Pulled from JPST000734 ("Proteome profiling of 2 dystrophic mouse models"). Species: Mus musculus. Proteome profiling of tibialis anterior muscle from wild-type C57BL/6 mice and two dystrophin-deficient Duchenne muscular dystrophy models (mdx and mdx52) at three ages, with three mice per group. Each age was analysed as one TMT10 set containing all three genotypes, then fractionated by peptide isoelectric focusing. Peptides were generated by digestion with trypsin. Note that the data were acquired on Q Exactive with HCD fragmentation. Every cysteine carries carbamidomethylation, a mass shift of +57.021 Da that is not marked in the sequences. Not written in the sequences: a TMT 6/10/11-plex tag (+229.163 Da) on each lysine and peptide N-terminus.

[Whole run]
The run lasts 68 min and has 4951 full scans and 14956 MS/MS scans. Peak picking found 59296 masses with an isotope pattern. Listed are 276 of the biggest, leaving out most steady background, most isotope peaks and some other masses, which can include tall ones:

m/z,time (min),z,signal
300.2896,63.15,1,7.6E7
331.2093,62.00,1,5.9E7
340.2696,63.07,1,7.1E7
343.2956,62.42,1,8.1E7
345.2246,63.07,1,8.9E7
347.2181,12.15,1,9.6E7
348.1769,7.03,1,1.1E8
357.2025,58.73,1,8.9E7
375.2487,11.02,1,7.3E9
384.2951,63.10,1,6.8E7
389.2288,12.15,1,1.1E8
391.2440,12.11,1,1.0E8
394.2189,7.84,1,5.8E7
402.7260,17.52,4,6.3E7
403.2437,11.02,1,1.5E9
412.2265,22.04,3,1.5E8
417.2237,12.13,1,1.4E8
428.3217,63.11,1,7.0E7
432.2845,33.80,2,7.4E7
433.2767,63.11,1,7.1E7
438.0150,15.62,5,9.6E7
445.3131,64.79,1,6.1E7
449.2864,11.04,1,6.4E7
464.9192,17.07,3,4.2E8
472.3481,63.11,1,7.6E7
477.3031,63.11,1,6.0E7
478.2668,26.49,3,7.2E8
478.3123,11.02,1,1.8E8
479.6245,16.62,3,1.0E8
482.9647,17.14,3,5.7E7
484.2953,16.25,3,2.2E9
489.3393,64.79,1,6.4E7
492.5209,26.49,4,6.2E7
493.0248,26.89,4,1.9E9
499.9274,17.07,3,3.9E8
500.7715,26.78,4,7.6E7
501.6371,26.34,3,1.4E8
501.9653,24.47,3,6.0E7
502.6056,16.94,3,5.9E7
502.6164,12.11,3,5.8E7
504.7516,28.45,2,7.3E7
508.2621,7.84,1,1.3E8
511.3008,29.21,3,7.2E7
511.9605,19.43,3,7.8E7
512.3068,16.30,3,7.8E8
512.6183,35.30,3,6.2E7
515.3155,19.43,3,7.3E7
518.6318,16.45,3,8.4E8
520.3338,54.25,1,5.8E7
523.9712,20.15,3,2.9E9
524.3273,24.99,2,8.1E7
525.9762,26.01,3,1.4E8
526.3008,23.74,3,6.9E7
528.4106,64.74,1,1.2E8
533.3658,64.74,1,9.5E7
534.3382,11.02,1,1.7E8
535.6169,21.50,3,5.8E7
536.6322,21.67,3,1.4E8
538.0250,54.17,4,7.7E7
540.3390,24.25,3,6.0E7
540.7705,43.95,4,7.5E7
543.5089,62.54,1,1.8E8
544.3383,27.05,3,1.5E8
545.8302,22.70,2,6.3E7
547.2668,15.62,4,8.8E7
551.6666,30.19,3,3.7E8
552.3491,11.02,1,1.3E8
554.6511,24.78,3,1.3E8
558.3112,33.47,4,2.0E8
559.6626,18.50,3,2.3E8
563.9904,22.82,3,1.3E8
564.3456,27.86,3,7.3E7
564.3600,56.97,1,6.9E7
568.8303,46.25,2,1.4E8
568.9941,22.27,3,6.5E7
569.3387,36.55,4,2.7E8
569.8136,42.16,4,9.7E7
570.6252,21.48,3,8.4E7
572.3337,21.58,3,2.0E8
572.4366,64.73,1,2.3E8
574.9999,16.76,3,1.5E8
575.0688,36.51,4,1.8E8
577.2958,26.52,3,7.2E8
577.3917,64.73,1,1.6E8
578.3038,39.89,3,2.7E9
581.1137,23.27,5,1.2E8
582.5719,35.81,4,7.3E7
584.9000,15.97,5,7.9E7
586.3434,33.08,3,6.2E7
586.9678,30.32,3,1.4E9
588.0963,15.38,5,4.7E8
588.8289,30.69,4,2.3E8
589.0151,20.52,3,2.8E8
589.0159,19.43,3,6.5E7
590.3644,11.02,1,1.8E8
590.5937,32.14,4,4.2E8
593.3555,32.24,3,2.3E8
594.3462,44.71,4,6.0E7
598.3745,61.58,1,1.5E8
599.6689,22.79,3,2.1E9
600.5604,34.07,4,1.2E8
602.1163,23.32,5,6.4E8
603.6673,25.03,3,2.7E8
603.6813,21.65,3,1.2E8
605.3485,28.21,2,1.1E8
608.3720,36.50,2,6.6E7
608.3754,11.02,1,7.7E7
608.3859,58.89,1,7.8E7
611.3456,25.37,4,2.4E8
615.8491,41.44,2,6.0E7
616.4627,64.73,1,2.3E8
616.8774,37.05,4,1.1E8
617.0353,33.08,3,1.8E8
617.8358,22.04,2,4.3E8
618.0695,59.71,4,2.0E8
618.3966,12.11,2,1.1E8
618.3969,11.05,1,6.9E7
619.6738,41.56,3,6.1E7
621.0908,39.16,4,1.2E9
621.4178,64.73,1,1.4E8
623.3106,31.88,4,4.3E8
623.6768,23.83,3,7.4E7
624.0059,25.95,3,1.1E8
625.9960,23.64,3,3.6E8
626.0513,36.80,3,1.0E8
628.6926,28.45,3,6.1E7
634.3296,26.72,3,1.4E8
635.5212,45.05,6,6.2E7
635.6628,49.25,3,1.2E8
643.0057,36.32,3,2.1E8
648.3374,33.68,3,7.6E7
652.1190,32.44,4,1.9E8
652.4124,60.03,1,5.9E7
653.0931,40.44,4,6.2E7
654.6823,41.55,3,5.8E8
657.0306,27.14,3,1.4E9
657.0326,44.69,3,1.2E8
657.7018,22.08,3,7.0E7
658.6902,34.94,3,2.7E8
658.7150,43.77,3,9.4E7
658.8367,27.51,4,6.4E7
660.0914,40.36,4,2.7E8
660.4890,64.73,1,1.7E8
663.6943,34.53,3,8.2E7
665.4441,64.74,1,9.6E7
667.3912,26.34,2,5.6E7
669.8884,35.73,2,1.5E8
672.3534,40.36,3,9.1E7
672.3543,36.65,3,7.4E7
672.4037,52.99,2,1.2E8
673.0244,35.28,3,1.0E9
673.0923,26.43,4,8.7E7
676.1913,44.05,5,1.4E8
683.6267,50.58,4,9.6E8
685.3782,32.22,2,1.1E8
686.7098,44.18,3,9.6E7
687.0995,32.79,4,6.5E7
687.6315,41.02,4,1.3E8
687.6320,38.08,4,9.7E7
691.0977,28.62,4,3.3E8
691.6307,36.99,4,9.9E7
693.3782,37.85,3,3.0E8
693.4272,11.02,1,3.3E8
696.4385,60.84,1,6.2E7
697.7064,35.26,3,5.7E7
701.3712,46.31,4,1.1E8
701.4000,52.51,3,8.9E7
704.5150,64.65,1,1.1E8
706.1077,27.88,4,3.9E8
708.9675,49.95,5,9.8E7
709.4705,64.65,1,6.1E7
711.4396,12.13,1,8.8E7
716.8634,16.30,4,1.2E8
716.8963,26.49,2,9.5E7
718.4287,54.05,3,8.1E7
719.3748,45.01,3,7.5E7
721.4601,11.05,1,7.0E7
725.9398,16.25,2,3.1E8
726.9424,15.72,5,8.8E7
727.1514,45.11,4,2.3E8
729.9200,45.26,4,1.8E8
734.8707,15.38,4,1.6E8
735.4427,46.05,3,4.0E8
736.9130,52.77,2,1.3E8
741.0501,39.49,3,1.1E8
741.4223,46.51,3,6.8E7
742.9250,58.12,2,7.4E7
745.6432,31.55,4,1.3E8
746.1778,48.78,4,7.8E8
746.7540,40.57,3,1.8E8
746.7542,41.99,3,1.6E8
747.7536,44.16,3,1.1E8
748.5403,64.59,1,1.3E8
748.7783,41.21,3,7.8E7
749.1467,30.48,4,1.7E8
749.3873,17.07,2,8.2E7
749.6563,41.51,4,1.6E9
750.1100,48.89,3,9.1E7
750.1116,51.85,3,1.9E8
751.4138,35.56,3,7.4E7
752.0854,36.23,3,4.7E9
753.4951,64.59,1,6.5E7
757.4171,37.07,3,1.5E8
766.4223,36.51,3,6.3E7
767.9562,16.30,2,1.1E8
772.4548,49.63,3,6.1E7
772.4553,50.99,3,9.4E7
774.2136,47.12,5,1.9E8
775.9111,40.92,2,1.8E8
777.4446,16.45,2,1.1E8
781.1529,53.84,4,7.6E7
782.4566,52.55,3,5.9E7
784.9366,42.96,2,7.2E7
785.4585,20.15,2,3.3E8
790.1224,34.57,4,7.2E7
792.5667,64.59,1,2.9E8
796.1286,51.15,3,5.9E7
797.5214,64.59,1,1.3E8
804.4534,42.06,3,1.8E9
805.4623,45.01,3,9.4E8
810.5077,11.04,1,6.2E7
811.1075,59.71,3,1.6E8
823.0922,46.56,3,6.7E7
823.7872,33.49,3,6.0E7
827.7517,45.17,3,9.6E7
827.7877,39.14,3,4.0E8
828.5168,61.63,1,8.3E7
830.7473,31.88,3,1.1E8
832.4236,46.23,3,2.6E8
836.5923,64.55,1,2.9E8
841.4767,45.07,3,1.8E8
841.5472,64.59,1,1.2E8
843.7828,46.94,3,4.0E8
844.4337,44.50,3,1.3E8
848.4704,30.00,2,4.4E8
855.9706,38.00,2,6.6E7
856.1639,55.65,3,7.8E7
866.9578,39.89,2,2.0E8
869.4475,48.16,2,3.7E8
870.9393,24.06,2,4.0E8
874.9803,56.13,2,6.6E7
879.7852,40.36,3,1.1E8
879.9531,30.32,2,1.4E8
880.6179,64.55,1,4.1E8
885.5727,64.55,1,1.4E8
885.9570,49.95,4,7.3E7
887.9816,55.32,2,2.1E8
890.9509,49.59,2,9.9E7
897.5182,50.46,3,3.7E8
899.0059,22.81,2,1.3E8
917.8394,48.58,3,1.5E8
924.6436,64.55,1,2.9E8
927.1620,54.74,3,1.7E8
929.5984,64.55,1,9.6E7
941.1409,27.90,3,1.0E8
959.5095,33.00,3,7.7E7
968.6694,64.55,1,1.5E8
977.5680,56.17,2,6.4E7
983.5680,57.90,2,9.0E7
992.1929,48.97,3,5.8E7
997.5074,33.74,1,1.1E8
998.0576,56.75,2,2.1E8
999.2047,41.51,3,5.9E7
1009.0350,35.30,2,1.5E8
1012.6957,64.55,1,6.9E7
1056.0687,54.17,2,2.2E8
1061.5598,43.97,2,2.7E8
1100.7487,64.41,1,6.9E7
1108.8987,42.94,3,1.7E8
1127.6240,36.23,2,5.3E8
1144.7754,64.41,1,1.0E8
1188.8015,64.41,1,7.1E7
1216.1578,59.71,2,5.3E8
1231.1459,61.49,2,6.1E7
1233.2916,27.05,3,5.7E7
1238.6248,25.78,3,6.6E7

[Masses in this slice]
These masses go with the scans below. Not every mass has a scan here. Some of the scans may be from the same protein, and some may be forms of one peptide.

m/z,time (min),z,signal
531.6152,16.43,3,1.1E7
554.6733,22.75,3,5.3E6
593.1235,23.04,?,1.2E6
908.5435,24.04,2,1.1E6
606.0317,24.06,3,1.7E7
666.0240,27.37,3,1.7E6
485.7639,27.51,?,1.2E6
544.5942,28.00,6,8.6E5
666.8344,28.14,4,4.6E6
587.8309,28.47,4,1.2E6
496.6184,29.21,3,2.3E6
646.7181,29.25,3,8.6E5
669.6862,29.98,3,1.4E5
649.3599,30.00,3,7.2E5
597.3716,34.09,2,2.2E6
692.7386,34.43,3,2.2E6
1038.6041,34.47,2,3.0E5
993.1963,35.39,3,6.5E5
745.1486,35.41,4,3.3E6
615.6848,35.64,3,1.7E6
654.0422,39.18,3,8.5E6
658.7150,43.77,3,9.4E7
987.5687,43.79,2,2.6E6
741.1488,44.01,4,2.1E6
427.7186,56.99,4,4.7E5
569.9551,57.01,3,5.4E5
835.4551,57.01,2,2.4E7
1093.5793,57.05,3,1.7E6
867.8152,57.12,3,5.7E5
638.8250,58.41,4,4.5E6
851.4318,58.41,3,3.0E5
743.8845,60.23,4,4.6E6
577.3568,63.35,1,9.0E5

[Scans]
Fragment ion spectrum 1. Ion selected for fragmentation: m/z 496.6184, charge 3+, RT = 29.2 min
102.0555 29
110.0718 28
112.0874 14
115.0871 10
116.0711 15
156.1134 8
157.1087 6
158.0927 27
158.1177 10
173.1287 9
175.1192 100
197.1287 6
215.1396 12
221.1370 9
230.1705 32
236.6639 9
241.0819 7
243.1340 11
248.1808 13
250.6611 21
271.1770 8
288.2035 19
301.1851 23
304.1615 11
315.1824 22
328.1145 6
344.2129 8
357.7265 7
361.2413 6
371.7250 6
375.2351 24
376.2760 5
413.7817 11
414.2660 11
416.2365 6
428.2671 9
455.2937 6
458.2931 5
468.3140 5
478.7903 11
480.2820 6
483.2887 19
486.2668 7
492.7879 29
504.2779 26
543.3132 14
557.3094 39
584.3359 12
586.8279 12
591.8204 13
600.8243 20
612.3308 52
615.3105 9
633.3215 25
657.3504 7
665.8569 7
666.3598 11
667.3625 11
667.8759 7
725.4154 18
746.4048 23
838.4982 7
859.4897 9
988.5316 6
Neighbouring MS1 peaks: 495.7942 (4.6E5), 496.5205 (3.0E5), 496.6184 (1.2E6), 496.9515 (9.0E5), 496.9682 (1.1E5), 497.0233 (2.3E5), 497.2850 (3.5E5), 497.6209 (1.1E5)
Assigned peaks: 175.12 is y1, 288.20 is y2, 375.24 is y3, 504.28 is y4, 633.32 is y5, 746.40 is y6, 859.49 is y7, 988.53 is y8, 344.21 is b1, 250.66 is b2 2+, 315.18 is b3 2+, 371.73 is b4 2+, 428.27 is b5 2+, 492.79 is b6 2+, 557.31 is b7 2+, 600.82 is b8 2+, 157.11 is y1-H2O, 158.09 is y1-NH3, 271.18 is y2-NH3, 486.27 is y4-H2O, 615.31 is y5-H2O, 483.29 is b2-NH3, 612.33 is b3-NH3, 725.42 is b4-NH3, 838.50 is b5-NH3, 591.82 is b8-H2O 2+, 215.14 is internal EI-CO, 243.13 is internal EI, 102.06 is imm(E), 112.09 is imm(R-NH3), 230.17 is tag ion
Leading candidate: NREILEESLR
Reliability: 0.99
Next best: nothing close
From: Programmed cell death 6-interacting protein (Pdcd6ip, Q9WU78)

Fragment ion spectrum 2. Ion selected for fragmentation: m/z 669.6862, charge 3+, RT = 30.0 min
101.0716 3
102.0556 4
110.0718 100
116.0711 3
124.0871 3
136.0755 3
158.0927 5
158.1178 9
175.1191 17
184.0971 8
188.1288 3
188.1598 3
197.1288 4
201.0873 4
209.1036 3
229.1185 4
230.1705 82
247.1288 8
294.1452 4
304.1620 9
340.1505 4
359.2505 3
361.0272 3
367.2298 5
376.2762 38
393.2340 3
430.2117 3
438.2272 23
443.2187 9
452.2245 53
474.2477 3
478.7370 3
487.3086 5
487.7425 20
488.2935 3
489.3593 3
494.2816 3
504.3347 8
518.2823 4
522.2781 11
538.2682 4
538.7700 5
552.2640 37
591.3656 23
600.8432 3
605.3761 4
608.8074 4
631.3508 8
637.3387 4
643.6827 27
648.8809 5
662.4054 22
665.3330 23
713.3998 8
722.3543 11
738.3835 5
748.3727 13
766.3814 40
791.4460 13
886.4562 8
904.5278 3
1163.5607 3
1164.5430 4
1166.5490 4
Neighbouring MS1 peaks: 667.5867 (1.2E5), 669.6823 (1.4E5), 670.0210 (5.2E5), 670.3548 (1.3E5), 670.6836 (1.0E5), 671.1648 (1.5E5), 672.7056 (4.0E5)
Assigned peaks: 376.28 is y1, 504.33 is y2, 591.37 is y3, 662.41 is y4, 791.45 is y5, 904.53 is y6, 393.23 is b1, 522.28 is b2, 665.33 is b3, 766.38 is b4, 452.22 is b5 2+, 487.74 is b6 2+, 552.26 is b7 2+, 608.81 is b8 2+, 359.25 is y1-NH3, 487.31 is y2-NH3, 748.37 is b4-H2O, 443.22 is b5-H2O 2+, 478.74 is b6-H2O 2+, 494.28 is a2, 637.34 is a3, 738.38 is a4, 201.09 is internal AE, 209.10 is internal HA, 101.07 is imm(Q), 102.06 is imm(E), 110.07 is imm(H), 136.08 is imm(Y), 230.17 is tag ion
Leading candidate: YEE(+14.02)THAELEASQK
Reliability: 0.85
Next best: nothing close
From: Myosin-1 (Myh1, Q5SX40) (or a close relative)

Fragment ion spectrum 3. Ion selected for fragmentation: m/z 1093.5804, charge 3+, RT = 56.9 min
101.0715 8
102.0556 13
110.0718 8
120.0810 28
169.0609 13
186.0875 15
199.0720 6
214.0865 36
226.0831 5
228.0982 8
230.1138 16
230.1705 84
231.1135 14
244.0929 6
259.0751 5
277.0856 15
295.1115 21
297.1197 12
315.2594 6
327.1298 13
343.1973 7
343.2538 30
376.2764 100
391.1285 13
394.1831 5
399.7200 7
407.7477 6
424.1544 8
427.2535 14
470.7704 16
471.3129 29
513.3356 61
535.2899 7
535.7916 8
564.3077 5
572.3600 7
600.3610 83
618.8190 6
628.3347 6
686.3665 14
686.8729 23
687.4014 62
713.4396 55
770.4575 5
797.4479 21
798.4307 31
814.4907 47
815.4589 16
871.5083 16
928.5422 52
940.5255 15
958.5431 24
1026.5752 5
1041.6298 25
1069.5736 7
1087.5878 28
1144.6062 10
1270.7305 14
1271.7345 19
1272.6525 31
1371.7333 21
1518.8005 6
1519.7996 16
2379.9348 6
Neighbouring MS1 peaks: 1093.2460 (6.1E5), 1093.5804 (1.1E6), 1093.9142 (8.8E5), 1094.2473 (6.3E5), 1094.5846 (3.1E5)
Assigned peaks: 376.28 is y1, 513.34 is y2, 687.40 is y4, 815.46 is y5, 928.54 is y6, 1041.63 is y7, 1270.73 is y9, 343.25 is b1, 471.31 is b2, 600.36 is b3, 713.44 is b4, 814.49 is b5, 871.51 is b6, 958.54 is b7, 1087.59 is b8, 1144.61 is b9, 1371.73 is b11, 1518.80 is b12, 798.43 is y5-NH3, 399.72 is y5-NH3 2+, 940.53 is b7-H2O, 1069.57 is b8-H2O, 315.26 is a1, 572.36 is a3, 186.09 is internal GQ, 226.08 is internal EN-H2O, 230.11 is internal TQ, 244.09 is internal EN, 259.08 is internal M(+15.99)E-H2O, 277.09 is internal M(+15.99)E, 295.11 is internal FM(+15.99), 343.20 is internal TQL, 391.13 is internal M(+15.99)EN, 394.18 is internal VFM(+15.99), 424.15 is internal FM(+15.99)E, 101.07 is imm(Q), 102.06 is imm(E), 110.07 is imm(H), 120.08 is imm(F), 230.17 is tag ion, 1271.73 is y9 isotope, 1519.80 is b12 isotope
Leading candidate: LQELTGSEGQVFM(+15.99)ENVTQLLQSSHK as its M+1 isotope
Reliability: 0.98
Next best: nothing close
From: Anamorsin (Ciapin1, Q8WTY4)

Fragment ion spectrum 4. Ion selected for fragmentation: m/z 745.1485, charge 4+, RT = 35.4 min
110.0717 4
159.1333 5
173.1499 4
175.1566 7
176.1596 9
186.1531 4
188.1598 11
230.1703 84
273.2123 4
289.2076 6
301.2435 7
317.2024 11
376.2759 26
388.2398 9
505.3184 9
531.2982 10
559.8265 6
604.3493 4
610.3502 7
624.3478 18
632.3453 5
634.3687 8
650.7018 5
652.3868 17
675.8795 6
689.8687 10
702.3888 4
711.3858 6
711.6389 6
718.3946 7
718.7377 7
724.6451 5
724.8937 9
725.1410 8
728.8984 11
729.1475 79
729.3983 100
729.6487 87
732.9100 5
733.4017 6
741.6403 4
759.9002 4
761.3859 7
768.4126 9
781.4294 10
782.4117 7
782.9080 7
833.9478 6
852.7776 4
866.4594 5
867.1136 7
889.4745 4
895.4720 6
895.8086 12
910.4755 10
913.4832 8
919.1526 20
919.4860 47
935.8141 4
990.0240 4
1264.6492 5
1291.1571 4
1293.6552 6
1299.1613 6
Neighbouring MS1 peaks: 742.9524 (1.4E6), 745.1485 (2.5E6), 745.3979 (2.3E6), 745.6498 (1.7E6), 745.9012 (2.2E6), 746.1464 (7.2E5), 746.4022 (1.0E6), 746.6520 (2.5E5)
Assigned peaks: 376.28 is y1, 505.32 is y2, 652.39 is y3, 781.43 is y4, 910.48 is y5, 634.37 is y6 2+, 317.20 is b1, 388.24 is b2, 531.30 is b3, 632.35 is b4, 761.39 is b5, 559.83 is b6 2+, 624.35 is b7 2+, 689.87 is b8 2+, 782.41 is b10 2+, 289.21 is a1, 604.35 is a4, 729.15 is parent-CH4SO 4+, 230.17 is tag ion, 729.40 is parent-CH4SO 4+ isotope, 729.65 is parent-CH4SO 4+ 2nd isotope, 782.91 is b10 2+ isotope
Leading candidate: SAE(+14.02)TEKEMANM(+15.99)KEEFEK
Reliability: 0.85
Next best: nothing close
From: Myosin-1 (Myh1, Q5SX40)

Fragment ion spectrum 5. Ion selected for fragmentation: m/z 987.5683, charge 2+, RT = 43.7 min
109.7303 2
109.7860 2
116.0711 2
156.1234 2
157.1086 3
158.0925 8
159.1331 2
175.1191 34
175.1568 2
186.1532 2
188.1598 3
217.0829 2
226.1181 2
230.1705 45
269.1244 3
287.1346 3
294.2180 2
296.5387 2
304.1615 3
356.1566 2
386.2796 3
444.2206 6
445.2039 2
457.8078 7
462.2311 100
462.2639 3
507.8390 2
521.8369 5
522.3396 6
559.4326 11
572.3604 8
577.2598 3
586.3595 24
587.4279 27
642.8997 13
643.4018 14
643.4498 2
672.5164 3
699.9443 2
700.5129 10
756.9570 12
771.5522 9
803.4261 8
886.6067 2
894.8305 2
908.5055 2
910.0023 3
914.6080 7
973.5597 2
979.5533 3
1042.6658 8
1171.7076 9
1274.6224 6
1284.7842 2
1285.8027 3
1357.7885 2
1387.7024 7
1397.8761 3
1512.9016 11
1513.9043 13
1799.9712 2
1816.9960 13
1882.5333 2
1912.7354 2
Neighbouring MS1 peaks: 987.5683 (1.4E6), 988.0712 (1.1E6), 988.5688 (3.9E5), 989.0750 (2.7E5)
Assigned peaks: 175.12 is y1, 304.16 is y2, 462.23 is y4, 577.26 is y5, 803.43 is y7, 1274.62 is y11, 1387.70 is y12, 587.43 is b1, 700.51 is b2, 771.55 is b3, 914.61 is b4, 1042.67 is b5, 1171.71 is b6, 586.36 is b6 2+, 1284.78 is b7, 642.90 is b7 2+, 1397.88 is b8, 1512.90 is b9, 756.96 is b9 2+, 157.11 is y1-H2O, 158.09 is y1-NH3, 287.13 is y2-NH3, 444.22 is y4-H2O, 445.20 is y4-NH3, 559.43 is a1, 672.52 is a2, 886.61 is a4, 217.08 is internal SE, 230.17 is tag ion, 643.40 is b7 2+ isotope, 1513.90 is b9 isotope
Leading candidate: KIAE(+14.02)QELLDASER
Reliability: 0.90
Next best: nothing close
From: Myosin-1 (Myh1, Q5SX40) (or a close relative)

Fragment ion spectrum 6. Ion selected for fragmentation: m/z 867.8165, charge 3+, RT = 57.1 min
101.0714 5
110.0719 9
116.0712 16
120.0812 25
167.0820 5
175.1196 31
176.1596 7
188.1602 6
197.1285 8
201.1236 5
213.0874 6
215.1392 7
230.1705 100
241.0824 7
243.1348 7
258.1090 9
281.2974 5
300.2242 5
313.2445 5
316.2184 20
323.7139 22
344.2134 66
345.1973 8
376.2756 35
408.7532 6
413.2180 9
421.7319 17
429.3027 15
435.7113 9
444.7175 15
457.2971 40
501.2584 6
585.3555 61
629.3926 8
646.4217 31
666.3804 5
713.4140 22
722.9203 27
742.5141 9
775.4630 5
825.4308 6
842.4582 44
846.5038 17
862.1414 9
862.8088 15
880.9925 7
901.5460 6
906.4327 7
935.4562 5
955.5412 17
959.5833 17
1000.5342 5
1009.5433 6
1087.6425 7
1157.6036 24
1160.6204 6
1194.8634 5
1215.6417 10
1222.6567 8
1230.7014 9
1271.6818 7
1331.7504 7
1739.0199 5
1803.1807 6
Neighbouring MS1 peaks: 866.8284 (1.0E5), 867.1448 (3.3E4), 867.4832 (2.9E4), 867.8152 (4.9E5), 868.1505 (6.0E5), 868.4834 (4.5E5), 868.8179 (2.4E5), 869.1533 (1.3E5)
Assigned peaks: 175.12 is y1, 646.42 is y4, 323.71 is y4 2+, 775.46 is y5, 846.50 is y6, 959.58 is y7, 1087.64 is y8, 1230.70 is y9, 1331.75 is y10, 666.38 is y10 2+, 722.92 is y11 2+, 344.21 is b1, 457.30 is b2, 585.36 is b3, 713.41 is b4, 842.46 is b5, 955.54 is b6, 1157.60 is b8, 629.39 is y4-NH3, 1000.53 is y16-NH3 2+, 825.43 is b5-NH3, 316.22 is a1, 429.30 is a2, 862.14 is parent-NH3 3+, 197.13 is internal LT-H2O, 201.12 is internal IS, 215.14 is internal LT, 243.13 is internal EI, 258.11 is internal QE, 101.07 is imm(Q), 230.17 is tag ion
Leading candidate: NLQQEISDLTE(+14.02)QIAEGGKR
Reliability: 0.90
Next best: nothing close
From: Myosin-1 (Myh1, Q5SX40) (or a close relative)

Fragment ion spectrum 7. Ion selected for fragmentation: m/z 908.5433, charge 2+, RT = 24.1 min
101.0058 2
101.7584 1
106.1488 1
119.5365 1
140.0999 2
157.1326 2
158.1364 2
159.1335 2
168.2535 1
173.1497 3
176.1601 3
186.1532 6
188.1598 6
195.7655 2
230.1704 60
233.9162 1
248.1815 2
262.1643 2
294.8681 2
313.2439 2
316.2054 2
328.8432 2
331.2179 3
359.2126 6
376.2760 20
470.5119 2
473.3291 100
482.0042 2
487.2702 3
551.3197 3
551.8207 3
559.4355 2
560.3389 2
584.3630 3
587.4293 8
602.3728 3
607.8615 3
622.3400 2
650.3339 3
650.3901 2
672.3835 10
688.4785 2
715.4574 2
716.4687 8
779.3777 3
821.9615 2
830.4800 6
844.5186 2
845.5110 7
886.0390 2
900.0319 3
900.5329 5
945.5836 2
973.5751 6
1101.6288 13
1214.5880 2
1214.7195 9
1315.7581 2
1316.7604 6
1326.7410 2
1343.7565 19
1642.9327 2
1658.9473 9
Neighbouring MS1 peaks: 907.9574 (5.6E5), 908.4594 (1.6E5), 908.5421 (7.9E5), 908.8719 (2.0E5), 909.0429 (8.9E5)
Assigned peaks: 376.28 is y1, 473.33 is y2, 602.37 is y3, 715.46 is y4, 587.43 is b1, 716.47 is b2, 845.51 is b3, 973.58 is b4, 1101.63 is b5, 551.32 is b5 2+, 1214.72 is b6, 607.86 is b6 2+, 1343.76 is b7, 672.38 is b7 2+, 584.36 is y3-H2O, 1326.74 is b7-NH3, 559.44 is a1, 688.48 is a2, 945.58 is a4, 1315.76 is a7, 900.03 is parent-NH3 2+, 230.17 is tag ion, 551.82 is b5 2+ isotope, 900.53 is parent-NH3 2+ isotope
Leading candidate: KEEQQLEPK
Reliability: 0.99
Next best: nothing close
From: Stromal membrane-associated protein 1 (Smap1, Q91VZ6)

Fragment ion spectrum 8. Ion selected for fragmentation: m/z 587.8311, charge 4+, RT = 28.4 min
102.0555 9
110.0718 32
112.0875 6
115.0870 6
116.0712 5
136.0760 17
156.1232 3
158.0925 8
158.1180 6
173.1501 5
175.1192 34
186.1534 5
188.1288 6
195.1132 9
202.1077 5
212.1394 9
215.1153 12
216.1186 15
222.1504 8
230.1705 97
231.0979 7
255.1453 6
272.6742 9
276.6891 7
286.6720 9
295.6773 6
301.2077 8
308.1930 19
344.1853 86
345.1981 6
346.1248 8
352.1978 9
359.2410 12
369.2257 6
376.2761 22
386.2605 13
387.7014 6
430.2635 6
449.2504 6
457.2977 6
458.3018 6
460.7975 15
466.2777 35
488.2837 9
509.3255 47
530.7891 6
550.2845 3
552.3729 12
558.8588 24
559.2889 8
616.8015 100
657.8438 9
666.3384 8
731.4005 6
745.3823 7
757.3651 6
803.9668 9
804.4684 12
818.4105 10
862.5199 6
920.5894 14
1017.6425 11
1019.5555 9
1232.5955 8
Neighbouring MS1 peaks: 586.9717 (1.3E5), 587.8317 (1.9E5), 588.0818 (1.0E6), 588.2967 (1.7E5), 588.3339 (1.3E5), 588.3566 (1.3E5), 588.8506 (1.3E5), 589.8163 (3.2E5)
Assigned peaks: 175.12 is y1, 369.23 is y3, 466.28 is y4, 920.59 is y6, 460.80 is y6 2+, 1017.64 is y7, 509.33 is y7 2+, 558.86 is y8 2+, 222.15 is b2 2+, 286.67 is b3 2+, 344.19 is b4 2+, 387.70 is b5 2+, 559.29 is b8 2+, 1232.60 is b9, 616.80 is b9 2+, 666.34 is b10 2+, 158.09 is y1-NH3, 255.15 is y2-NH3, 352.20 is y3-NH3, 449.25 is y4-NH3, 757.37 is b5-NH3, 550.28 is b8-H2O 2+, 195.11 is internal PP, 231.10 is internal TE, 346.12 is internal TED, 552.37 is internal PPK, 102.06 is imm(E), 112.09 is imm(R-NH3), 230.17 is tag ion
Leading candidate: GREDSLTEDVPPKPPPR
Reliability: 0.99
Next best: nothing close
From: Sodium/hydrogen exchanger 2 (Slc9a2, Q3ZAS0)

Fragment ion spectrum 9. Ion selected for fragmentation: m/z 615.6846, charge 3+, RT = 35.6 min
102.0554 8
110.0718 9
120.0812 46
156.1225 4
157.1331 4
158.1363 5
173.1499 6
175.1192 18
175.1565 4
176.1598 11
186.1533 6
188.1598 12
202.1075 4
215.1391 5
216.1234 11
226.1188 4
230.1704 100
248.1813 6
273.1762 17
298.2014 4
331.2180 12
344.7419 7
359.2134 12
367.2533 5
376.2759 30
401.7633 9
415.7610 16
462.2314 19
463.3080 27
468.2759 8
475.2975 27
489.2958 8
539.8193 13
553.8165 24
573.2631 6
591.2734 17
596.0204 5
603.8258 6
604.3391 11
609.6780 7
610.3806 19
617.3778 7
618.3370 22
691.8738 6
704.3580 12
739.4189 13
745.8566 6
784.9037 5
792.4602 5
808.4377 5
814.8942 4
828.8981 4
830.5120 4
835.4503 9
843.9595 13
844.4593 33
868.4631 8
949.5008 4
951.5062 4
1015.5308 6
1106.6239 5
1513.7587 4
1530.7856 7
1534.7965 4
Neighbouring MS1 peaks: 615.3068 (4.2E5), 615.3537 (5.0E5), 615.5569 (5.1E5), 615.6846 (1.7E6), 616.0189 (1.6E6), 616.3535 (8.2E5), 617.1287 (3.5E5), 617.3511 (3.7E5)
Assigned peaks: 376.28 is y1, 463.31 is y2, 610.38 is y3, 739.42 is y4, 868.46 is y5, 1015.53 is y6, 359.21 is b1, 830.51 is b3, 415.76 is b3 2+, 489.30 is b4 2+, 1106.62 is b5, 553.82 is b5 2+, 618.34 is b6 2+, 691.87 is b7 2+, 331.22 is a1, 609.68 is parent-H2O 3+, 102.06 is imm(E), 120.08 is imm(F), 230.17 is tag ion
Leading candidate: EKNFEEFSK
Reliability: 0.99
Next best: nothing close
From: Mediator of RNA polymerase II transcription subunit 1 (Med1, Q925J9)

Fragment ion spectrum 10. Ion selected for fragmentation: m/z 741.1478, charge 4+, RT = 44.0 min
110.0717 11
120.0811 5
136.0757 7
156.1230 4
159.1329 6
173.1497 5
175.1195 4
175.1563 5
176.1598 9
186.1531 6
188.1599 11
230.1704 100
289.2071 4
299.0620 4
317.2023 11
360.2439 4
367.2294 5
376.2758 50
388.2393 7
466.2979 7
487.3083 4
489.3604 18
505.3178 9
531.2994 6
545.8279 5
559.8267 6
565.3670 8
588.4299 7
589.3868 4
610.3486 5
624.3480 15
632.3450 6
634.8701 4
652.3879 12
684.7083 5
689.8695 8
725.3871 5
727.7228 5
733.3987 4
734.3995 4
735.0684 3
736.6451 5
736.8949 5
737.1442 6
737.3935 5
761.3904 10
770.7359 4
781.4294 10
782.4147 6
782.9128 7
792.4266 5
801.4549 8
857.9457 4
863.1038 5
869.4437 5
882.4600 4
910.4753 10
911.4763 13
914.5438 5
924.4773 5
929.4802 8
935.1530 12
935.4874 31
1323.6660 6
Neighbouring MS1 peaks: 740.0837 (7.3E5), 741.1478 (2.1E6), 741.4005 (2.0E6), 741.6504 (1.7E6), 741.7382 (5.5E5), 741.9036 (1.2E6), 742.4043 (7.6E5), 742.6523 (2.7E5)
Against scan 4, the neutral mass is about 16.00 Da lighter. Shared peaks include that scan's b7 2+, b8 2+, b10 2+, y1, y2, y3, y4 and y5.
Assigned peaks: 376.28 is y1, 505.32 is y2, 652.39 is y3, 781.43 is y4, 910.48 is y5, 792.43 is y9 2+, 857.95 is y10 2+, 734.40 is y12 3+, 882.46 is y16 3+, 317.20 is b1, 388.24 is b2, 531.30 is b3, 632.35 is b4, 761.39 is b5, 559.83 is b6 2+, 624.35 is b7 2+, 689.87 is b8 2+, 725.39 is b9 2+, 782.41 is b10 2+, 684.71 is b12 3+, 727.72 is b13 3+, 770.74 is b14 3+, 487.31 is y2-H2O, 289.21 is a1, 360.24 is a2, 736.65 is parent-H2O 4+, 736.89 is parent-NH3 4+, 120.08 is imm(F), 230.17 is tag ion, 737.14 is parent-NH3 4+ isotope, 737.39 is parent-NH3 4+ 2nd isotope, 782.91 is b10 2+ isotope
Leading candidate: SAE(+14.02)TEKEMANMKEEFEK
Reliability: 0.90
Next best: nothing close
From: Myosin-1 (Myh1, Q5SX40)

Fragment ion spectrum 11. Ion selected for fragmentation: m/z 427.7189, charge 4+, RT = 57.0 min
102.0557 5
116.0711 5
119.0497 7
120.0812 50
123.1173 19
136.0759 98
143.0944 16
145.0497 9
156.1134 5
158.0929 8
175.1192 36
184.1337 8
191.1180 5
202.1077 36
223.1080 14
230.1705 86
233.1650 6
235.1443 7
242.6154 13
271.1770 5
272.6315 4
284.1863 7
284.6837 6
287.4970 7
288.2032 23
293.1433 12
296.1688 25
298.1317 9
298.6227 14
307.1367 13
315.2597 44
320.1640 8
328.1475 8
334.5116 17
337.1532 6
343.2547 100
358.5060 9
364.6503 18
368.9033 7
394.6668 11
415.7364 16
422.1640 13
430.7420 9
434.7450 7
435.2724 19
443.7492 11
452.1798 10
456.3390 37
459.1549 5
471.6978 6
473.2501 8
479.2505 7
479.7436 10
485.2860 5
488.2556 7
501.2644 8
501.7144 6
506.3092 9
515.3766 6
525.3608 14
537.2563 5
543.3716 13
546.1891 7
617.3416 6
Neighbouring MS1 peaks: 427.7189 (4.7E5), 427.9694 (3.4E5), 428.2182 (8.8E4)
Assigned peaks: 175.12 is y1, 288.20 is y2, 435.27 is y3, 506.31 is y4, 337.15 is y5 2+, 394.67 is y6 2+, 452.18 is y7 2+, 501.71 is y8 2+, 343.25 is b1, 456.34 is b2, 543.37 is b3, 158.09 is y1-NH3, 271.18 is y2-NH3, 328.15 is y5-H2O 2+, 525.36 is b3-H2O, 315.26 is a1, 515.38 is a3, 120.08 is imm(F), 136.08 is imm(Y), 230.17 is tag ion
Leading candidate: LLSYVDDEAFIR + a calcium ion in place of two protons (+37.947 Da) (site open)
Reliability: 0.90
Next best: nothing close
From: Glycogen phosphorylase, muscle form (Pygm, Q9WUB3)

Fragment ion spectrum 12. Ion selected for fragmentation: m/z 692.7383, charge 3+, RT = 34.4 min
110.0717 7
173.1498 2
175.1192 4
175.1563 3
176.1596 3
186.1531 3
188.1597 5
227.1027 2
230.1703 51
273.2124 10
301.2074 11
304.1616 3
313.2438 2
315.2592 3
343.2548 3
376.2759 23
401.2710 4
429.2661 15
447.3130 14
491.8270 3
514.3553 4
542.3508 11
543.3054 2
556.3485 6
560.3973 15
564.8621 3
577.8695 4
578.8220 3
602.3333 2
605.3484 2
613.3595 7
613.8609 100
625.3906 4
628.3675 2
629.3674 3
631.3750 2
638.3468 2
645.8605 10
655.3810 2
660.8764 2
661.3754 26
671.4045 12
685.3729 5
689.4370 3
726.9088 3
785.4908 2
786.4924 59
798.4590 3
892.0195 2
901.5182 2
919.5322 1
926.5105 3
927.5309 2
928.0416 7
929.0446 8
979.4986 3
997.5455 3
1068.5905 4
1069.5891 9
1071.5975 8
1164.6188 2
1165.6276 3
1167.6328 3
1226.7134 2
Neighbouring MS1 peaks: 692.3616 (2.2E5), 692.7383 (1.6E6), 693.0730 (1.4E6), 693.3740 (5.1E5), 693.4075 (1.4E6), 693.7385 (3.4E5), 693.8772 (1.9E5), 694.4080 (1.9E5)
Assigned peaks: 376.28 is y1, 447.31 is y2, 560.40 is y3, 689.44 is y4, 786.49 is y5, 901.52 is y6, 301.21 is b1, 429.27 is b2, 542.35 is b3, 645.86 is b7 2+, 625.39 is b4-CH4SO, 1226.71 is b7-CH4SO, 273.21 is a1, 401.27 is a2, 514.36 is a3, 671.40 is parent-CH4SO 3+, 602.33 is internal KED, 230.17 is tag ion
Leading candidate: AQLM(+15.99)KEDPELAK
Reliability: 0.99
Next best: nothing close
From: E3 ubiquitin-protein ligase TRIP12 (Trip12, G5E870)

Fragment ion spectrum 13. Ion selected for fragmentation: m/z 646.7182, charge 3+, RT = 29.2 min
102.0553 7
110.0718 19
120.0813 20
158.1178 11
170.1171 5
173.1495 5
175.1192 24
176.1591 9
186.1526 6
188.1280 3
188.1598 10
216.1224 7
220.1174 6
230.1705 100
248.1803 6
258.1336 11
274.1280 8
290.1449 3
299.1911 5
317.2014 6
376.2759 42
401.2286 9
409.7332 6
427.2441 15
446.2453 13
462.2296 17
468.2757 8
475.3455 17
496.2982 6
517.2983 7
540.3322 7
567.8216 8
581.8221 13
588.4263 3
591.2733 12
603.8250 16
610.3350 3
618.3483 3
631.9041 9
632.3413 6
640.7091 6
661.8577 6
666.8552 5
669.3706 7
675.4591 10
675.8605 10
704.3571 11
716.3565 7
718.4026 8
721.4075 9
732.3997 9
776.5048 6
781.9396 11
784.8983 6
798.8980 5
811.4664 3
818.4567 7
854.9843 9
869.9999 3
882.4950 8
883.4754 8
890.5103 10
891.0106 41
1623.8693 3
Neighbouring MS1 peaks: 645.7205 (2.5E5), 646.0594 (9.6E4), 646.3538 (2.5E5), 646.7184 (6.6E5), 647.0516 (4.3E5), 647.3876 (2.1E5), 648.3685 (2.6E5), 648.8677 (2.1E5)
Assigned peaks: 376.28 is y1, 475.35 is y2, 588.43 is y3, 675.46 is y4, 776.50 is y5, 631.90 is y7 2+, 811.47 is y10 2+, 317.20 is b1, 446.25 is b2, 517.30 is b5 2+, 581.82 is b6 2+, 632.34 is b7 2+, 675.86 is b8 2+, 732.40 is b9 2+, 781.94 is b10 2+, 666.86 is b8-H2O 2+, 640.71 is parent-H2O 3+, 102.06 is imm(E), 230.17 is tag ion
Leading candidate: SETEKETSLVK
Reliability: 0.99
Next best: nothing close
From: Centrosomal protein of 170 kDa (Cep170, Q6A065)

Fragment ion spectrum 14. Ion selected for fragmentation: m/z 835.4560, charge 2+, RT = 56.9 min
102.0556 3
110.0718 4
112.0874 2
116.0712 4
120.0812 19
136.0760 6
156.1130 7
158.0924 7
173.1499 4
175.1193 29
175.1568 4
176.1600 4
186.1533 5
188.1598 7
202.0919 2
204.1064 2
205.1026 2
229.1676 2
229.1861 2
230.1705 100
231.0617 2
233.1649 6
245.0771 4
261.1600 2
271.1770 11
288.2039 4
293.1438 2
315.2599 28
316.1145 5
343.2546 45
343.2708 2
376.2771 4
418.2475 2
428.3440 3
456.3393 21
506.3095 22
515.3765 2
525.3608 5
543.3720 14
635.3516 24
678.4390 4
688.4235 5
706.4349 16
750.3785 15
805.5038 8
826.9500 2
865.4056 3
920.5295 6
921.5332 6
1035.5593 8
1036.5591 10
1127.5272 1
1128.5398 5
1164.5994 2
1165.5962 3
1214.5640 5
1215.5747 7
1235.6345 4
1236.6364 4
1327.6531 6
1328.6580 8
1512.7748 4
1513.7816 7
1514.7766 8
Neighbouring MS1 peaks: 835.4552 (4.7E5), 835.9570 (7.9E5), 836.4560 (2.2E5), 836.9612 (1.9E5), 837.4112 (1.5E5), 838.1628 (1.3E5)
Relative to scan 11, the neutral mass is about 37.95 Da lighter. Shared peaks include scan 11's b1, b2, b3, y1, y2 and y4.
Assigned peaks: 175.12 is y1, 288.20 is y2, 506.31 is y4, 635.35 is y5, 750.38 is y6, 865.41 is y7, 1214.56 is y10, 1327.65 is y11, 343.25 is b1, 456.34 is b2, 543.37 is b3, 706.43 is b4, 805.50 is b5, 920.53 is b6, 1035.56 is b7, 1164.60 is b8, 1235.63 is b9, 158.09 is y1-NH3, 271.18 is y2-NH3, 418.25 is y3-NH3, 525.36 is b3-H2O, 688.42 is b4-H2O, 315.26 is a1, 428.34 is a2, 515.38 is a3, 678.44 is a4, 231.06 is internal DD, 233.16 is internal FI-CO, 245.08 is internal DE, 261.16 is internal FI, 316.11 is internal DEA, 102.06 is imm(E), 112.09 is imm(R-NH3), 120.08 is imm(F), 136.08 is imm(Y), 230.17 is tag ion, 921.53 is b6 isotope, 1036.56 is b7 isotope, 1236.64 is b9 isotope, 1328.66 is y11 isotope
Leading candidate: LLSYVDDEAFIR
Reliability: 0.99
Next best: nothing close
From: Glycogen phosphorylase, muscle form (Pygm, Q9WUB3)

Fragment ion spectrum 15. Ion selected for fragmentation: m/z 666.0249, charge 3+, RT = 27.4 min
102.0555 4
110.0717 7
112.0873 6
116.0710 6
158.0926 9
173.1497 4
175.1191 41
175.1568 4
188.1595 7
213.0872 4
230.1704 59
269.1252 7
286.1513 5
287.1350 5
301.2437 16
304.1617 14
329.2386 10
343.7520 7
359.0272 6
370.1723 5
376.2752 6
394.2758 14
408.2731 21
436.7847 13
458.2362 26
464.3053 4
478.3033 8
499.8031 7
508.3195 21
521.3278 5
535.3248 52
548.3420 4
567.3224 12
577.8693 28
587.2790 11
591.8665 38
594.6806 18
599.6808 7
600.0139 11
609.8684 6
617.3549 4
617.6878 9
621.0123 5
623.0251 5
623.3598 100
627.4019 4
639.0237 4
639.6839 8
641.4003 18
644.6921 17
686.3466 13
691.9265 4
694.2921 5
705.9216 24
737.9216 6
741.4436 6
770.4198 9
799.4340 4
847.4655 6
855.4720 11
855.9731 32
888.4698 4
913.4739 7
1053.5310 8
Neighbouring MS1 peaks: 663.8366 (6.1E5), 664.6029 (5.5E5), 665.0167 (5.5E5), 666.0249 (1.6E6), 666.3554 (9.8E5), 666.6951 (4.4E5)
Assigned peaks: 175.12 is y1, 304.16 is y2, 329.24 is b1, 343.75 is b2 2+, 408.27 is b3 2+, 436.78 is b4 2+, 567.32 is b6 2+, 737.92 is b9 2+, 158.09 is y1-NH3, 286.15 is y2-H2O, 287.14 is y2-NH3, 458.24 is y4-CH4SO, 587.28 is y5-CH4SO, 686.35 is y6-CH4SO, 799.43 is y7-CH4SO, 913.47 is y8-CH4SO, 301.24 is a1, 644.69 is parent-CH4SO 3+, 102.06 is imm(E), 112.09 is imm(R-NH3), 230.17 is tag ion
Leading candidate: VKEGM(+15.99)NIVEAM(+15.99)ER
Reliability: 0.99
Next best: nothing close
From: Peptidyl-prolyl cis-trans isomerase A (Ppia, P17742)

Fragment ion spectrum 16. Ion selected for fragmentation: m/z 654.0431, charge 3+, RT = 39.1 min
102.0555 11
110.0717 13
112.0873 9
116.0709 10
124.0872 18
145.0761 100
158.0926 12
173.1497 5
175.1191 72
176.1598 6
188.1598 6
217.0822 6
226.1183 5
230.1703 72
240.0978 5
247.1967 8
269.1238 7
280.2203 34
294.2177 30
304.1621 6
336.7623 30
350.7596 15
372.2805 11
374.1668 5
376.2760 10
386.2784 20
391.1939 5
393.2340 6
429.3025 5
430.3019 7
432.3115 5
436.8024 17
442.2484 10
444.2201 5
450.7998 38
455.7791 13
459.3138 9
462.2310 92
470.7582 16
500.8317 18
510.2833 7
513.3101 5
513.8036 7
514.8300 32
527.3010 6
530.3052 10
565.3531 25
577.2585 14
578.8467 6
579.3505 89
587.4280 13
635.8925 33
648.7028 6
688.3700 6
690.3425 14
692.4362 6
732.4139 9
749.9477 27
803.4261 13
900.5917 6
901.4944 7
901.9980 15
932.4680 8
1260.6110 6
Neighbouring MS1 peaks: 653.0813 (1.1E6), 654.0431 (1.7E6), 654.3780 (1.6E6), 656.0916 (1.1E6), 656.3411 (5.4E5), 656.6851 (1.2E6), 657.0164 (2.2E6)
Relative to scan 5, the neutral mass is about 14.01 Da lighter. The peaks in common include scan 5's b1, y1, y2, y4, y5 and y7. Moved by the same mass, divided by the ion's charge: scan 5's b4 to 900.59, b6 2+ to 579.35, b7 2+ to 635.89, b9 2+ to 749.95, y11 to 1260.61.
Assigned peaks: 175.12 is y1, 304.16 is y2, 391.19 is y3, 462.23 is y4, 577.26 is y5, 690.34 is y6, 803.43 is y7, 932.47 is y8, 1260.61 is y11, 587.43 is b1, 294.22 is b1 2+, 350.76 is b2 2+, 386.28 is b3 2+, 900.59 is b4, 450.80 is b4 2+, 514.83 is b5 2+, 579.35 is b6 2+, 635.89 is b7 2+, 692.44 is b8 2+, 749.95 is b9 2+, 158.09 is y1-NH3, 374.17 is y3-NH3, 444.22 is y4-H2O, 217.08 is internal SE, 102.06 is imm(E), 112.09 is imm(R-NH3), 230.17 is tag ion
Leading candidate: KIAEQELLDASER
Reliability: 0.99
Next best: nothing close
From: Myosin-1 (Myh1, Q5SX40) (or a close relative)

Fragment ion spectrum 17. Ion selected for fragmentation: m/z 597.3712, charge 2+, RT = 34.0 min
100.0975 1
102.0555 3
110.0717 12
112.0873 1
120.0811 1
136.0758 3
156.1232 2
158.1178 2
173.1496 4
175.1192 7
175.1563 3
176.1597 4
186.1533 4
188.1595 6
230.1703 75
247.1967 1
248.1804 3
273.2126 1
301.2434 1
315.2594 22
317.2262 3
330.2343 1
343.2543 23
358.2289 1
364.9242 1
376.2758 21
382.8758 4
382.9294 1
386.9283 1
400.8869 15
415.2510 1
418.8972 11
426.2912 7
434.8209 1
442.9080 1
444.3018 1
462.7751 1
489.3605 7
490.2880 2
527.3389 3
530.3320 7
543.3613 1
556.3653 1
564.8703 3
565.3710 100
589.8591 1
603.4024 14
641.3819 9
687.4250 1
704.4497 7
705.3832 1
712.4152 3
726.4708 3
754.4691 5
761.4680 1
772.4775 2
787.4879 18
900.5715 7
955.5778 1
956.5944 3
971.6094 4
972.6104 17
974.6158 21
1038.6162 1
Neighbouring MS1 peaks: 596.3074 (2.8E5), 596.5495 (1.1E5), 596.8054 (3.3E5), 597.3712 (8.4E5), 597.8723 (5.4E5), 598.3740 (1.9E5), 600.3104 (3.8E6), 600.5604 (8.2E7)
Assigned peaks: 376.28 is y1, 489.36 is y2, 704.45 is y5, 343.25 is b1, 490.29 is b2, 705.38 is b5, 687.43 is y5-NH3, 787.49 is y6-CH4SO, 426.29 is b2-CH4SO, 641.38 is b5-CH4SO, 754.47 is b6-CH4SO, 315.26 is a1, 565.37 is parent-CH4SO 2+, 230.17 is tag ion
Leading candidate: IM(+15.99)ASGIK
Reliability: 0.35
Next best: nothing close
From: PR domain zinc finger protein 2 (Prdm2, A2A7B5), if the peptide is right

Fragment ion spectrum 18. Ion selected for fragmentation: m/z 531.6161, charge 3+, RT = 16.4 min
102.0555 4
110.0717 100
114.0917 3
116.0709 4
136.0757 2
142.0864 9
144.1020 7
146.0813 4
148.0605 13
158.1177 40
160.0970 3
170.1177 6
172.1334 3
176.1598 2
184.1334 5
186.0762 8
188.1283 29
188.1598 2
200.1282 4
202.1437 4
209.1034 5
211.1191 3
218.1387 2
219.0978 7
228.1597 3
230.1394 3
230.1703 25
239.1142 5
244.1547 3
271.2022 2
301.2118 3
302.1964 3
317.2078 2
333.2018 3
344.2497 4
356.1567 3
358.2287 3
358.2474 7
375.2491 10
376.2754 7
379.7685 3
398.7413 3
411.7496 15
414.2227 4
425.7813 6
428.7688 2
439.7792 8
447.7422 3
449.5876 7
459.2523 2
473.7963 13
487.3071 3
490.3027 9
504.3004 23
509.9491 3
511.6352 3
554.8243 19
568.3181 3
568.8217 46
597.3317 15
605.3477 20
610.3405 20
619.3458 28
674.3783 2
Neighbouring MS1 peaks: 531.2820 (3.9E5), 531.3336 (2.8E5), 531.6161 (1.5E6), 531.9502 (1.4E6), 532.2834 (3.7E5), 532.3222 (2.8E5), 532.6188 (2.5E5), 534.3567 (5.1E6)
Assigned peaks: 148.06 is y1, 219.10 is y2, 356.16 is y3, 358.23 is b1, 358.25 is b2 2+, 439.78 is b3 2+, 504.30 is b4 2+, 568.82 is b5 2+, 619.35 is b6 2+, 610.34 is b6-H2O 2+, 209.10 is internal HA, 211.12 is internal TH-CO, 239.11 is internal TH, 102.06 is imm(E), 110.07 is imm(H), 136.08 is imm(Y), 230.17 is tag ion
Leading candidate: QKYEETHAE
Reliability: 0.99
Next best: nothing close
From: Myosin-1 (Myh1, Q5SX40) (or a close relative)

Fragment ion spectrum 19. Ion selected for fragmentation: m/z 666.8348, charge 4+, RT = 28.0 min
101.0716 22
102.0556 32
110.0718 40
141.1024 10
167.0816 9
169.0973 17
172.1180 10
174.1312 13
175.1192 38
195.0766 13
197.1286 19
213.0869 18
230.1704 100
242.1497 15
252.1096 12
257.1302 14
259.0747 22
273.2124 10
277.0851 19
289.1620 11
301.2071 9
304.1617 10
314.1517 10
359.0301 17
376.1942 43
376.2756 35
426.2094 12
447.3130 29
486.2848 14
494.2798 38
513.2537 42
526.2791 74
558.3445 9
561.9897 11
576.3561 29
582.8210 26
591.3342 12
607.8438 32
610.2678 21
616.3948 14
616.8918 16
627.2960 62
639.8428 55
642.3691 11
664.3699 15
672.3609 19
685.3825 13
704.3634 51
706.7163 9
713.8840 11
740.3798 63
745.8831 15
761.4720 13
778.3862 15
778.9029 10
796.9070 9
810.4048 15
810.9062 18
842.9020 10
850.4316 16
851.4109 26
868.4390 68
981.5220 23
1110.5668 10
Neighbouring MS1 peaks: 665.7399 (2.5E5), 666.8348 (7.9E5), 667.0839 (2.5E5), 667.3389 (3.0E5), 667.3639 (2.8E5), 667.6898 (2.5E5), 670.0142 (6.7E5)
Assigned peaks: 175.12 is y1, 289.16 is y2, 376.19 is y3, 513.25 is y4, 257.13 is y4 2+, 627.30 is y5, 314.15 is y5 2+, 740.38 is y6, 868.44 is y7, 981.52 is y8, 1110.57 is y9, 526.28 is b5 2+, 582.82 is b6 2+, 639.84 is b7 2+, 704.36 is b8 2+, 610.27 is y5-NH3, 850.43 is y7-H2O, 851.41 is y7-NH3, 426.21 is y7-NH3 2+, 242.15 is internal IQ, 252.11 is internal NH, 259.07 is internal EM(+15.99)-H2O, 277.09 is internal EM(+15.99), 101.07 is imm(Q), 102.06 is imm(E), 110.07 is imm(H), 230.17 is tag ion
Leading candidate: KM(+31.99)EGDLNEM(+15.99)EIQLNHSNR
Reliability: 0.85
Next best: nothing close
From: Myosin-1 (Myh1, Q5SX40) (or a close relative)

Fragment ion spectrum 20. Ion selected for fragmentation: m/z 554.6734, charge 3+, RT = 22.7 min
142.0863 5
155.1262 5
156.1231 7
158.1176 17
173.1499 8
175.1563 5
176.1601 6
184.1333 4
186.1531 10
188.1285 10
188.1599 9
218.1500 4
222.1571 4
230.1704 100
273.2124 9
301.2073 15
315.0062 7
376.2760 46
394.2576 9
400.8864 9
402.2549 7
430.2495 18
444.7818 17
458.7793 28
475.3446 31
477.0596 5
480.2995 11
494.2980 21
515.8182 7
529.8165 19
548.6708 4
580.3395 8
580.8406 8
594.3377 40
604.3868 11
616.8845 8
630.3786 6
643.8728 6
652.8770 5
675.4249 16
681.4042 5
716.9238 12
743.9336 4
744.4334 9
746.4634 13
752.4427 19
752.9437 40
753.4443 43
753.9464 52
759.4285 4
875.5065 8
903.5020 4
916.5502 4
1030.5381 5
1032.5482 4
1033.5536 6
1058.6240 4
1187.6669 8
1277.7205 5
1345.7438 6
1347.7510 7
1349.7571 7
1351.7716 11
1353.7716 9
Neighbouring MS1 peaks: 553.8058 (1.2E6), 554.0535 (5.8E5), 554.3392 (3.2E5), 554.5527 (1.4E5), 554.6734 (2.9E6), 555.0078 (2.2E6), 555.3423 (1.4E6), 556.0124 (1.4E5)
Assigned peaks: 376.28 is y1, 475.34 is y2, 604.39 is y3, 675.42 is y4, 746.46 is y5, 875.51 is y6, 616.88 is y7 2+, 681.40 is y8 2+, 301.21 is b1, 430.25 is b2, 394.26 is b3 2+, 916.55 is b4, 458.78 is b4 2+, 494.30 is b5 2+, 1058.62 is b6, 529.82 is b6 2+, 1187.67 is b7, 594.34 is b7 2+, 643.87 is b8 2+, 273.21 is a1, 402.25 is a2, 548.67 is parent-H2O 3+, 230.17 is tag ion
Leading candidate: AEKEAAEVK
Reliability: 0.99
Next best: nothing close
From: Mitochondrial proton/calcium exchanger protein (Letm1, Q9Z2I0)

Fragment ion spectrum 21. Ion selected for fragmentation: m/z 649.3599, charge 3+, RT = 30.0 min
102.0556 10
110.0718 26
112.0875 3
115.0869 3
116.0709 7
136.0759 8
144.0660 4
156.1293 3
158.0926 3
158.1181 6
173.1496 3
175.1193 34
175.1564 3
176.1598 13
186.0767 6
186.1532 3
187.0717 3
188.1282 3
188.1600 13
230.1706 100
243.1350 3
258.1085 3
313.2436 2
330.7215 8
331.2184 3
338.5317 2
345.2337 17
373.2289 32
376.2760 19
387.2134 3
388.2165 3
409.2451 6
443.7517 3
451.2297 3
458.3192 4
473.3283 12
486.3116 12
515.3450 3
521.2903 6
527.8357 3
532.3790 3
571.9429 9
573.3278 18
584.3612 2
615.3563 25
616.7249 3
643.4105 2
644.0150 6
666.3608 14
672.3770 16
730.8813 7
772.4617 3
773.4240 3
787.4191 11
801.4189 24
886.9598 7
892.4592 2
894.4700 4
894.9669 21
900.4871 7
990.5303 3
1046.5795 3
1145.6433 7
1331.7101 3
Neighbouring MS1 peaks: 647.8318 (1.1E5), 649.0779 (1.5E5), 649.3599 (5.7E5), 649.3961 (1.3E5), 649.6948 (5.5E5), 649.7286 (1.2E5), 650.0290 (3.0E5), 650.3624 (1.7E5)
Assigned peaks: 175.12 is y1, 532.38 is y2, 330.72 is y3 2+, 1046.58 is y6, 1145.64 is y7, 573.33 is y7 2+, 1331.71 is y9, 666.36 is y9 2+, 730.88 is y10 2+, 787.42 is y11 2+, 373.23 is b1, 486.31 is b2, 615.36 is b3, 672.38 is b4, 801.42 is b5, 900.49 is b6, 158.09 is y1-NH3, 515.35 is y2-NH3, 643.41 is y3-NH3, 443.75 is y5-NH3 2+, 345.23 is a1, 458.32 is a2, 773.42 is a5, 187.07 is internal EG, 243.14 is internal LE, 258.11 is internal E(+14.02)N, 102.06 is imm(E), 112.09 is imm(R-NH3), 230.17 is tag ion
Leading candidate: E(+14.02)LEGEVE(+14.02)NEQKR
Reliability: 0.65
Next best: E(+14.02)LEGEVENE(+14.02)QKR (confidence 0.25)
From: Myosin-1 (Myh1, Q5SX40) (or a close relative)

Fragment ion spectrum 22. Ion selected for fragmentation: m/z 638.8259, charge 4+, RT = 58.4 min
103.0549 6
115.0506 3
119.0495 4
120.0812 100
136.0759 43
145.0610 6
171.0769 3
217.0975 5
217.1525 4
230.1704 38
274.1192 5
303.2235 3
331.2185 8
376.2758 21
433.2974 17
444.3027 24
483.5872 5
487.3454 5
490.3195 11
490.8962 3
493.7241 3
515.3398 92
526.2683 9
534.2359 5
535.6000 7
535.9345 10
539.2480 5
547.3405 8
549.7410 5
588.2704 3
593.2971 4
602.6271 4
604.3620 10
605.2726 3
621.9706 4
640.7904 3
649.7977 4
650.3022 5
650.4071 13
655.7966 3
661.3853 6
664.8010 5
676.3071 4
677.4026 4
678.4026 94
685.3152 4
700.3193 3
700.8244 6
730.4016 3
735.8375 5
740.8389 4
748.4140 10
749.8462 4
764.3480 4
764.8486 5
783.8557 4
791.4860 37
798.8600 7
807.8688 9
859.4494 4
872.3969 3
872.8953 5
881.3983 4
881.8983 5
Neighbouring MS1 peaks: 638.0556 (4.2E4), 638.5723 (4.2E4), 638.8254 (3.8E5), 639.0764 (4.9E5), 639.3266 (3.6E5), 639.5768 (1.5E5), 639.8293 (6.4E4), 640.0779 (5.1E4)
Assigned peaks: 376.28 is y1, 433.30 is y2, 217.15 is y2 2+, 490.32 is y3, 547.34 is y4, 604.36 is y5, 661.39 is y6, 748.41 is y7, 664.80 is y13 2+, 700.32 is y14 2+, 735.84 is y15 2+, 764.35 is y16 2+, 807.87 is y17 2+, 881.40 is y18 2+, 331.22 is b1, 444.30 is b2, 515.34 is b3, 678.40 is b4, 791.49 is b5, 730.40 is y7-H2O, 859.45 is y8-H2O, 549.74 is y10-NH3 2+, 655.80 is y13-H2O 2+, 798.86 is y17-H2O 2+, 872.40 is y18-H2O 2+, 872.90 is y18-NH3 2+, 303.22 is a1, 487.35 is a3, 650.41 is a4, 115.05 is internal GG, 145.06 is internal SG, 120.08 is imm(F), 136.08 is imm(Y), 230.17 is tag ion, 700.82 is y14 2+ isotope, 764.85 is y16 2+ isotope, 881.90 is y18 2+ isotope
Leading candidate: TLAYLFSGAAAAAEAESGGGGGK, carrying a potassium ion in place of a proton (+37.956 Da) at an undetermined site
Reliability: 0.90
Next best: nothing close
From: Myosin-1 (Myh1, Q5SX40)

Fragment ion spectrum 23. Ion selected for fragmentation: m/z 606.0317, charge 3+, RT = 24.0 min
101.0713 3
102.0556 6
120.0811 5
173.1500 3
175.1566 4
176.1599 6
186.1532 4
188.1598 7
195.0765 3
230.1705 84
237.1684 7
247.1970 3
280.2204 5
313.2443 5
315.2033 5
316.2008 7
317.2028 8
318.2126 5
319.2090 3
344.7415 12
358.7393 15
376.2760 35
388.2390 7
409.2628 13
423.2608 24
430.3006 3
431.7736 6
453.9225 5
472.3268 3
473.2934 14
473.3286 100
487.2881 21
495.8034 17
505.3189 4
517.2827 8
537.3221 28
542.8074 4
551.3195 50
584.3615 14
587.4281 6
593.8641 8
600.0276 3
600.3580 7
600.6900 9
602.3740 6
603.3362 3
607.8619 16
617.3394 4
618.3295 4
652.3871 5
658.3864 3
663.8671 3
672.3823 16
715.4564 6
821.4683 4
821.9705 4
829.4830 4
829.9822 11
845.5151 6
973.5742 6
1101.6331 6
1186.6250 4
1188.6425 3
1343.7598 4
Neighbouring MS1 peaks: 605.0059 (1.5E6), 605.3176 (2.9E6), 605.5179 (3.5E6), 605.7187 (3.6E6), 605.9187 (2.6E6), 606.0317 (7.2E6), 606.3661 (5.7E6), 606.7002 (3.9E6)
The same neutral mass as scan 7, in a different charge state and at about the same time. The peaks in common include that scan's b5 2+, b6 2+, b7, b7 2+, y1, y2, y3 and y4.
Assigned peaks: 376.28 is y1, 473.33 is y2, 237.17 is y2 2+, 602.37 is y3, 715.46 is y4, 587.43 is b1, 358.74 is b2 2+, 845.52 is b3, 423.26 is b3 2+, 973.57 is b4, 487.29 is b4 2+, 1101.63 is b5, 551.32 is b5 2+, 607.86 is b6 2+, 1343.76 is b7, 672.38 is b7 2+, 584.36 is y3-H2O, 542.81 is b5-NH3 2+, 663.87 is b7-NH3 2+, 600.03 is parent-H2O 3+, 600.36 is parent-NH3 3+, 101.07 is imm(Q), 102.06 is imm(E), 230.17 is tag ion, 600.69 is parent-NH3 3+ isotope
Leading candidate: KEEQQLEPK
Reliability: 0.99
Next best: nothing close
From: Stromal membrane-associated protein 1 (Smap1, Q91VZ6)

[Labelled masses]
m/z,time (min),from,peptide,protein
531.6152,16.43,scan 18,QKYEETHAE,Myh1 (or a close relative)
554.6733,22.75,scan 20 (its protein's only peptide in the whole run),AEKEAAEVK,Letm1 (rests on one peptide)
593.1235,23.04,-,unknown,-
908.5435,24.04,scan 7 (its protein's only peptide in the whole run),KEEQQLEPK,Smap1 (rests on one peptide)
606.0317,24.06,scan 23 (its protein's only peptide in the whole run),KEEQQLEPK,Smap1 (rests on one peptide)
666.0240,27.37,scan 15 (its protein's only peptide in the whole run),VKEGM(+15.99)NIVEAM(+15.99)ER,Ppia (rests on one peptide)
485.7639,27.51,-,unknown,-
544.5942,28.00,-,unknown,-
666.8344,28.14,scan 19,KM(+31.99)EGDLNEM(+15.99)EIQLNHSNR,Myh1 (or a close relative)
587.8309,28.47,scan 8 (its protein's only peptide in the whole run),GREDSLTEDVPPKPPPR,Slc9a2 (rests on one peptide)
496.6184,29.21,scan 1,NREILEESLR,Pdcd6ip
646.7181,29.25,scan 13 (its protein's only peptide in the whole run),SETEKETSLVK,Cep170 (rests on one peptide)
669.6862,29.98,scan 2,YEE(+14.02)THAELEASQK,Myh1 (or a close relative)
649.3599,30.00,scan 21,E(+14.02)LEGEVE(+14.02)NEQKR (site uncertain),Myh1 (or a close relative)
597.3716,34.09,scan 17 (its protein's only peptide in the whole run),IM(+15.99)ASGIK (only a guess),"Prdm2, if the peptide is right (rests on one peptide)"
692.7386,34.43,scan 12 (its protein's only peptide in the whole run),AQLM(+15.99)KEDPELAK,Trip12 (rests on one peptide)
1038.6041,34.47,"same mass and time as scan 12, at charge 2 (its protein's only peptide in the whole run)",AQLM(+15.99)KEDPELAK,Trip12 (rests on one peptide)
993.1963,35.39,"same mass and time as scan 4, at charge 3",SAE(+14.02)TEKEMANM(+15.99)KEEFEK,Myh1
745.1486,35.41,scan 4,SAE(+14.02)TEKEMANM(+15.99)KEEFEK,Myh1
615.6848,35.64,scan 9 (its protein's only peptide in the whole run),EKNFEEFSK,Med1 (rests on one peptide)
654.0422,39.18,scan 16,KIAEQELLDASER,Myh1 (or a close relative)
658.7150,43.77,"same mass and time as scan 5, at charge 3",KIAE(+14.02)QELLDASER,Myh1 (or a close relative)
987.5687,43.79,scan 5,KIAE(+14.02)QELLDASER,Myh1 (or a close relative)
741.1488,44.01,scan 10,SAE(+14.02)TEKEMANMKEEFEK,Myh1
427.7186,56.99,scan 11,"LLSYVDDEAFIR, carrying a calcium ion in place of two protons (+37.947 Da) at an undetermined site",Pygm
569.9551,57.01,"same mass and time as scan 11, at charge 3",LLSYVDDEAFIR with a calcium ion in place of two protons (+37.947 Da) (unlocalised),Pygm
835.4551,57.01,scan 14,LLSYVDDEAFIR,Pygm
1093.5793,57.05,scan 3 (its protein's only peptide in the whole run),LQELTGSEGQVFM(+15.99)ENVTQLLQSSHK as its M+1 isotope,Ciapin1 (rests on one peptide)
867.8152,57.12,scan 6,NLQQEISDLTE(+14.02)QIAEGGKR,Myh1 (or a close relative)
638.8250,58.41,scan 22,"TLAYLFSGAAAAAEAESGGGGGK, carrying a potassium ion in place of a proton (+37.956 Da) at an undetermined site",Myh1
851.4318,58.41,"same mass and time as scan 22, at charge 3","TLAYLFSGAAAAAEAESGGGGGK and a potassium ion in place of a proton (+37.956 Da), position not fixed by the fragments",Myh1
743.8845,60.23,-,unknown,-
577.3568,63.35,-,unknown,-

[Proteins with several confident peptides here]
- Scans 2, 4, 5, 6, 10, 16, 18, 19, 21 and 22: 8 peptides of Myosin-1 (Myh1, Q5SX40). These scans cover residues 619-641, 849-865, 1465-1479, 1511-1529, 1624-1641, 1707-1719 and 1828-1839 of its 1942 residues. 6 of the peptides could also come from a close relative.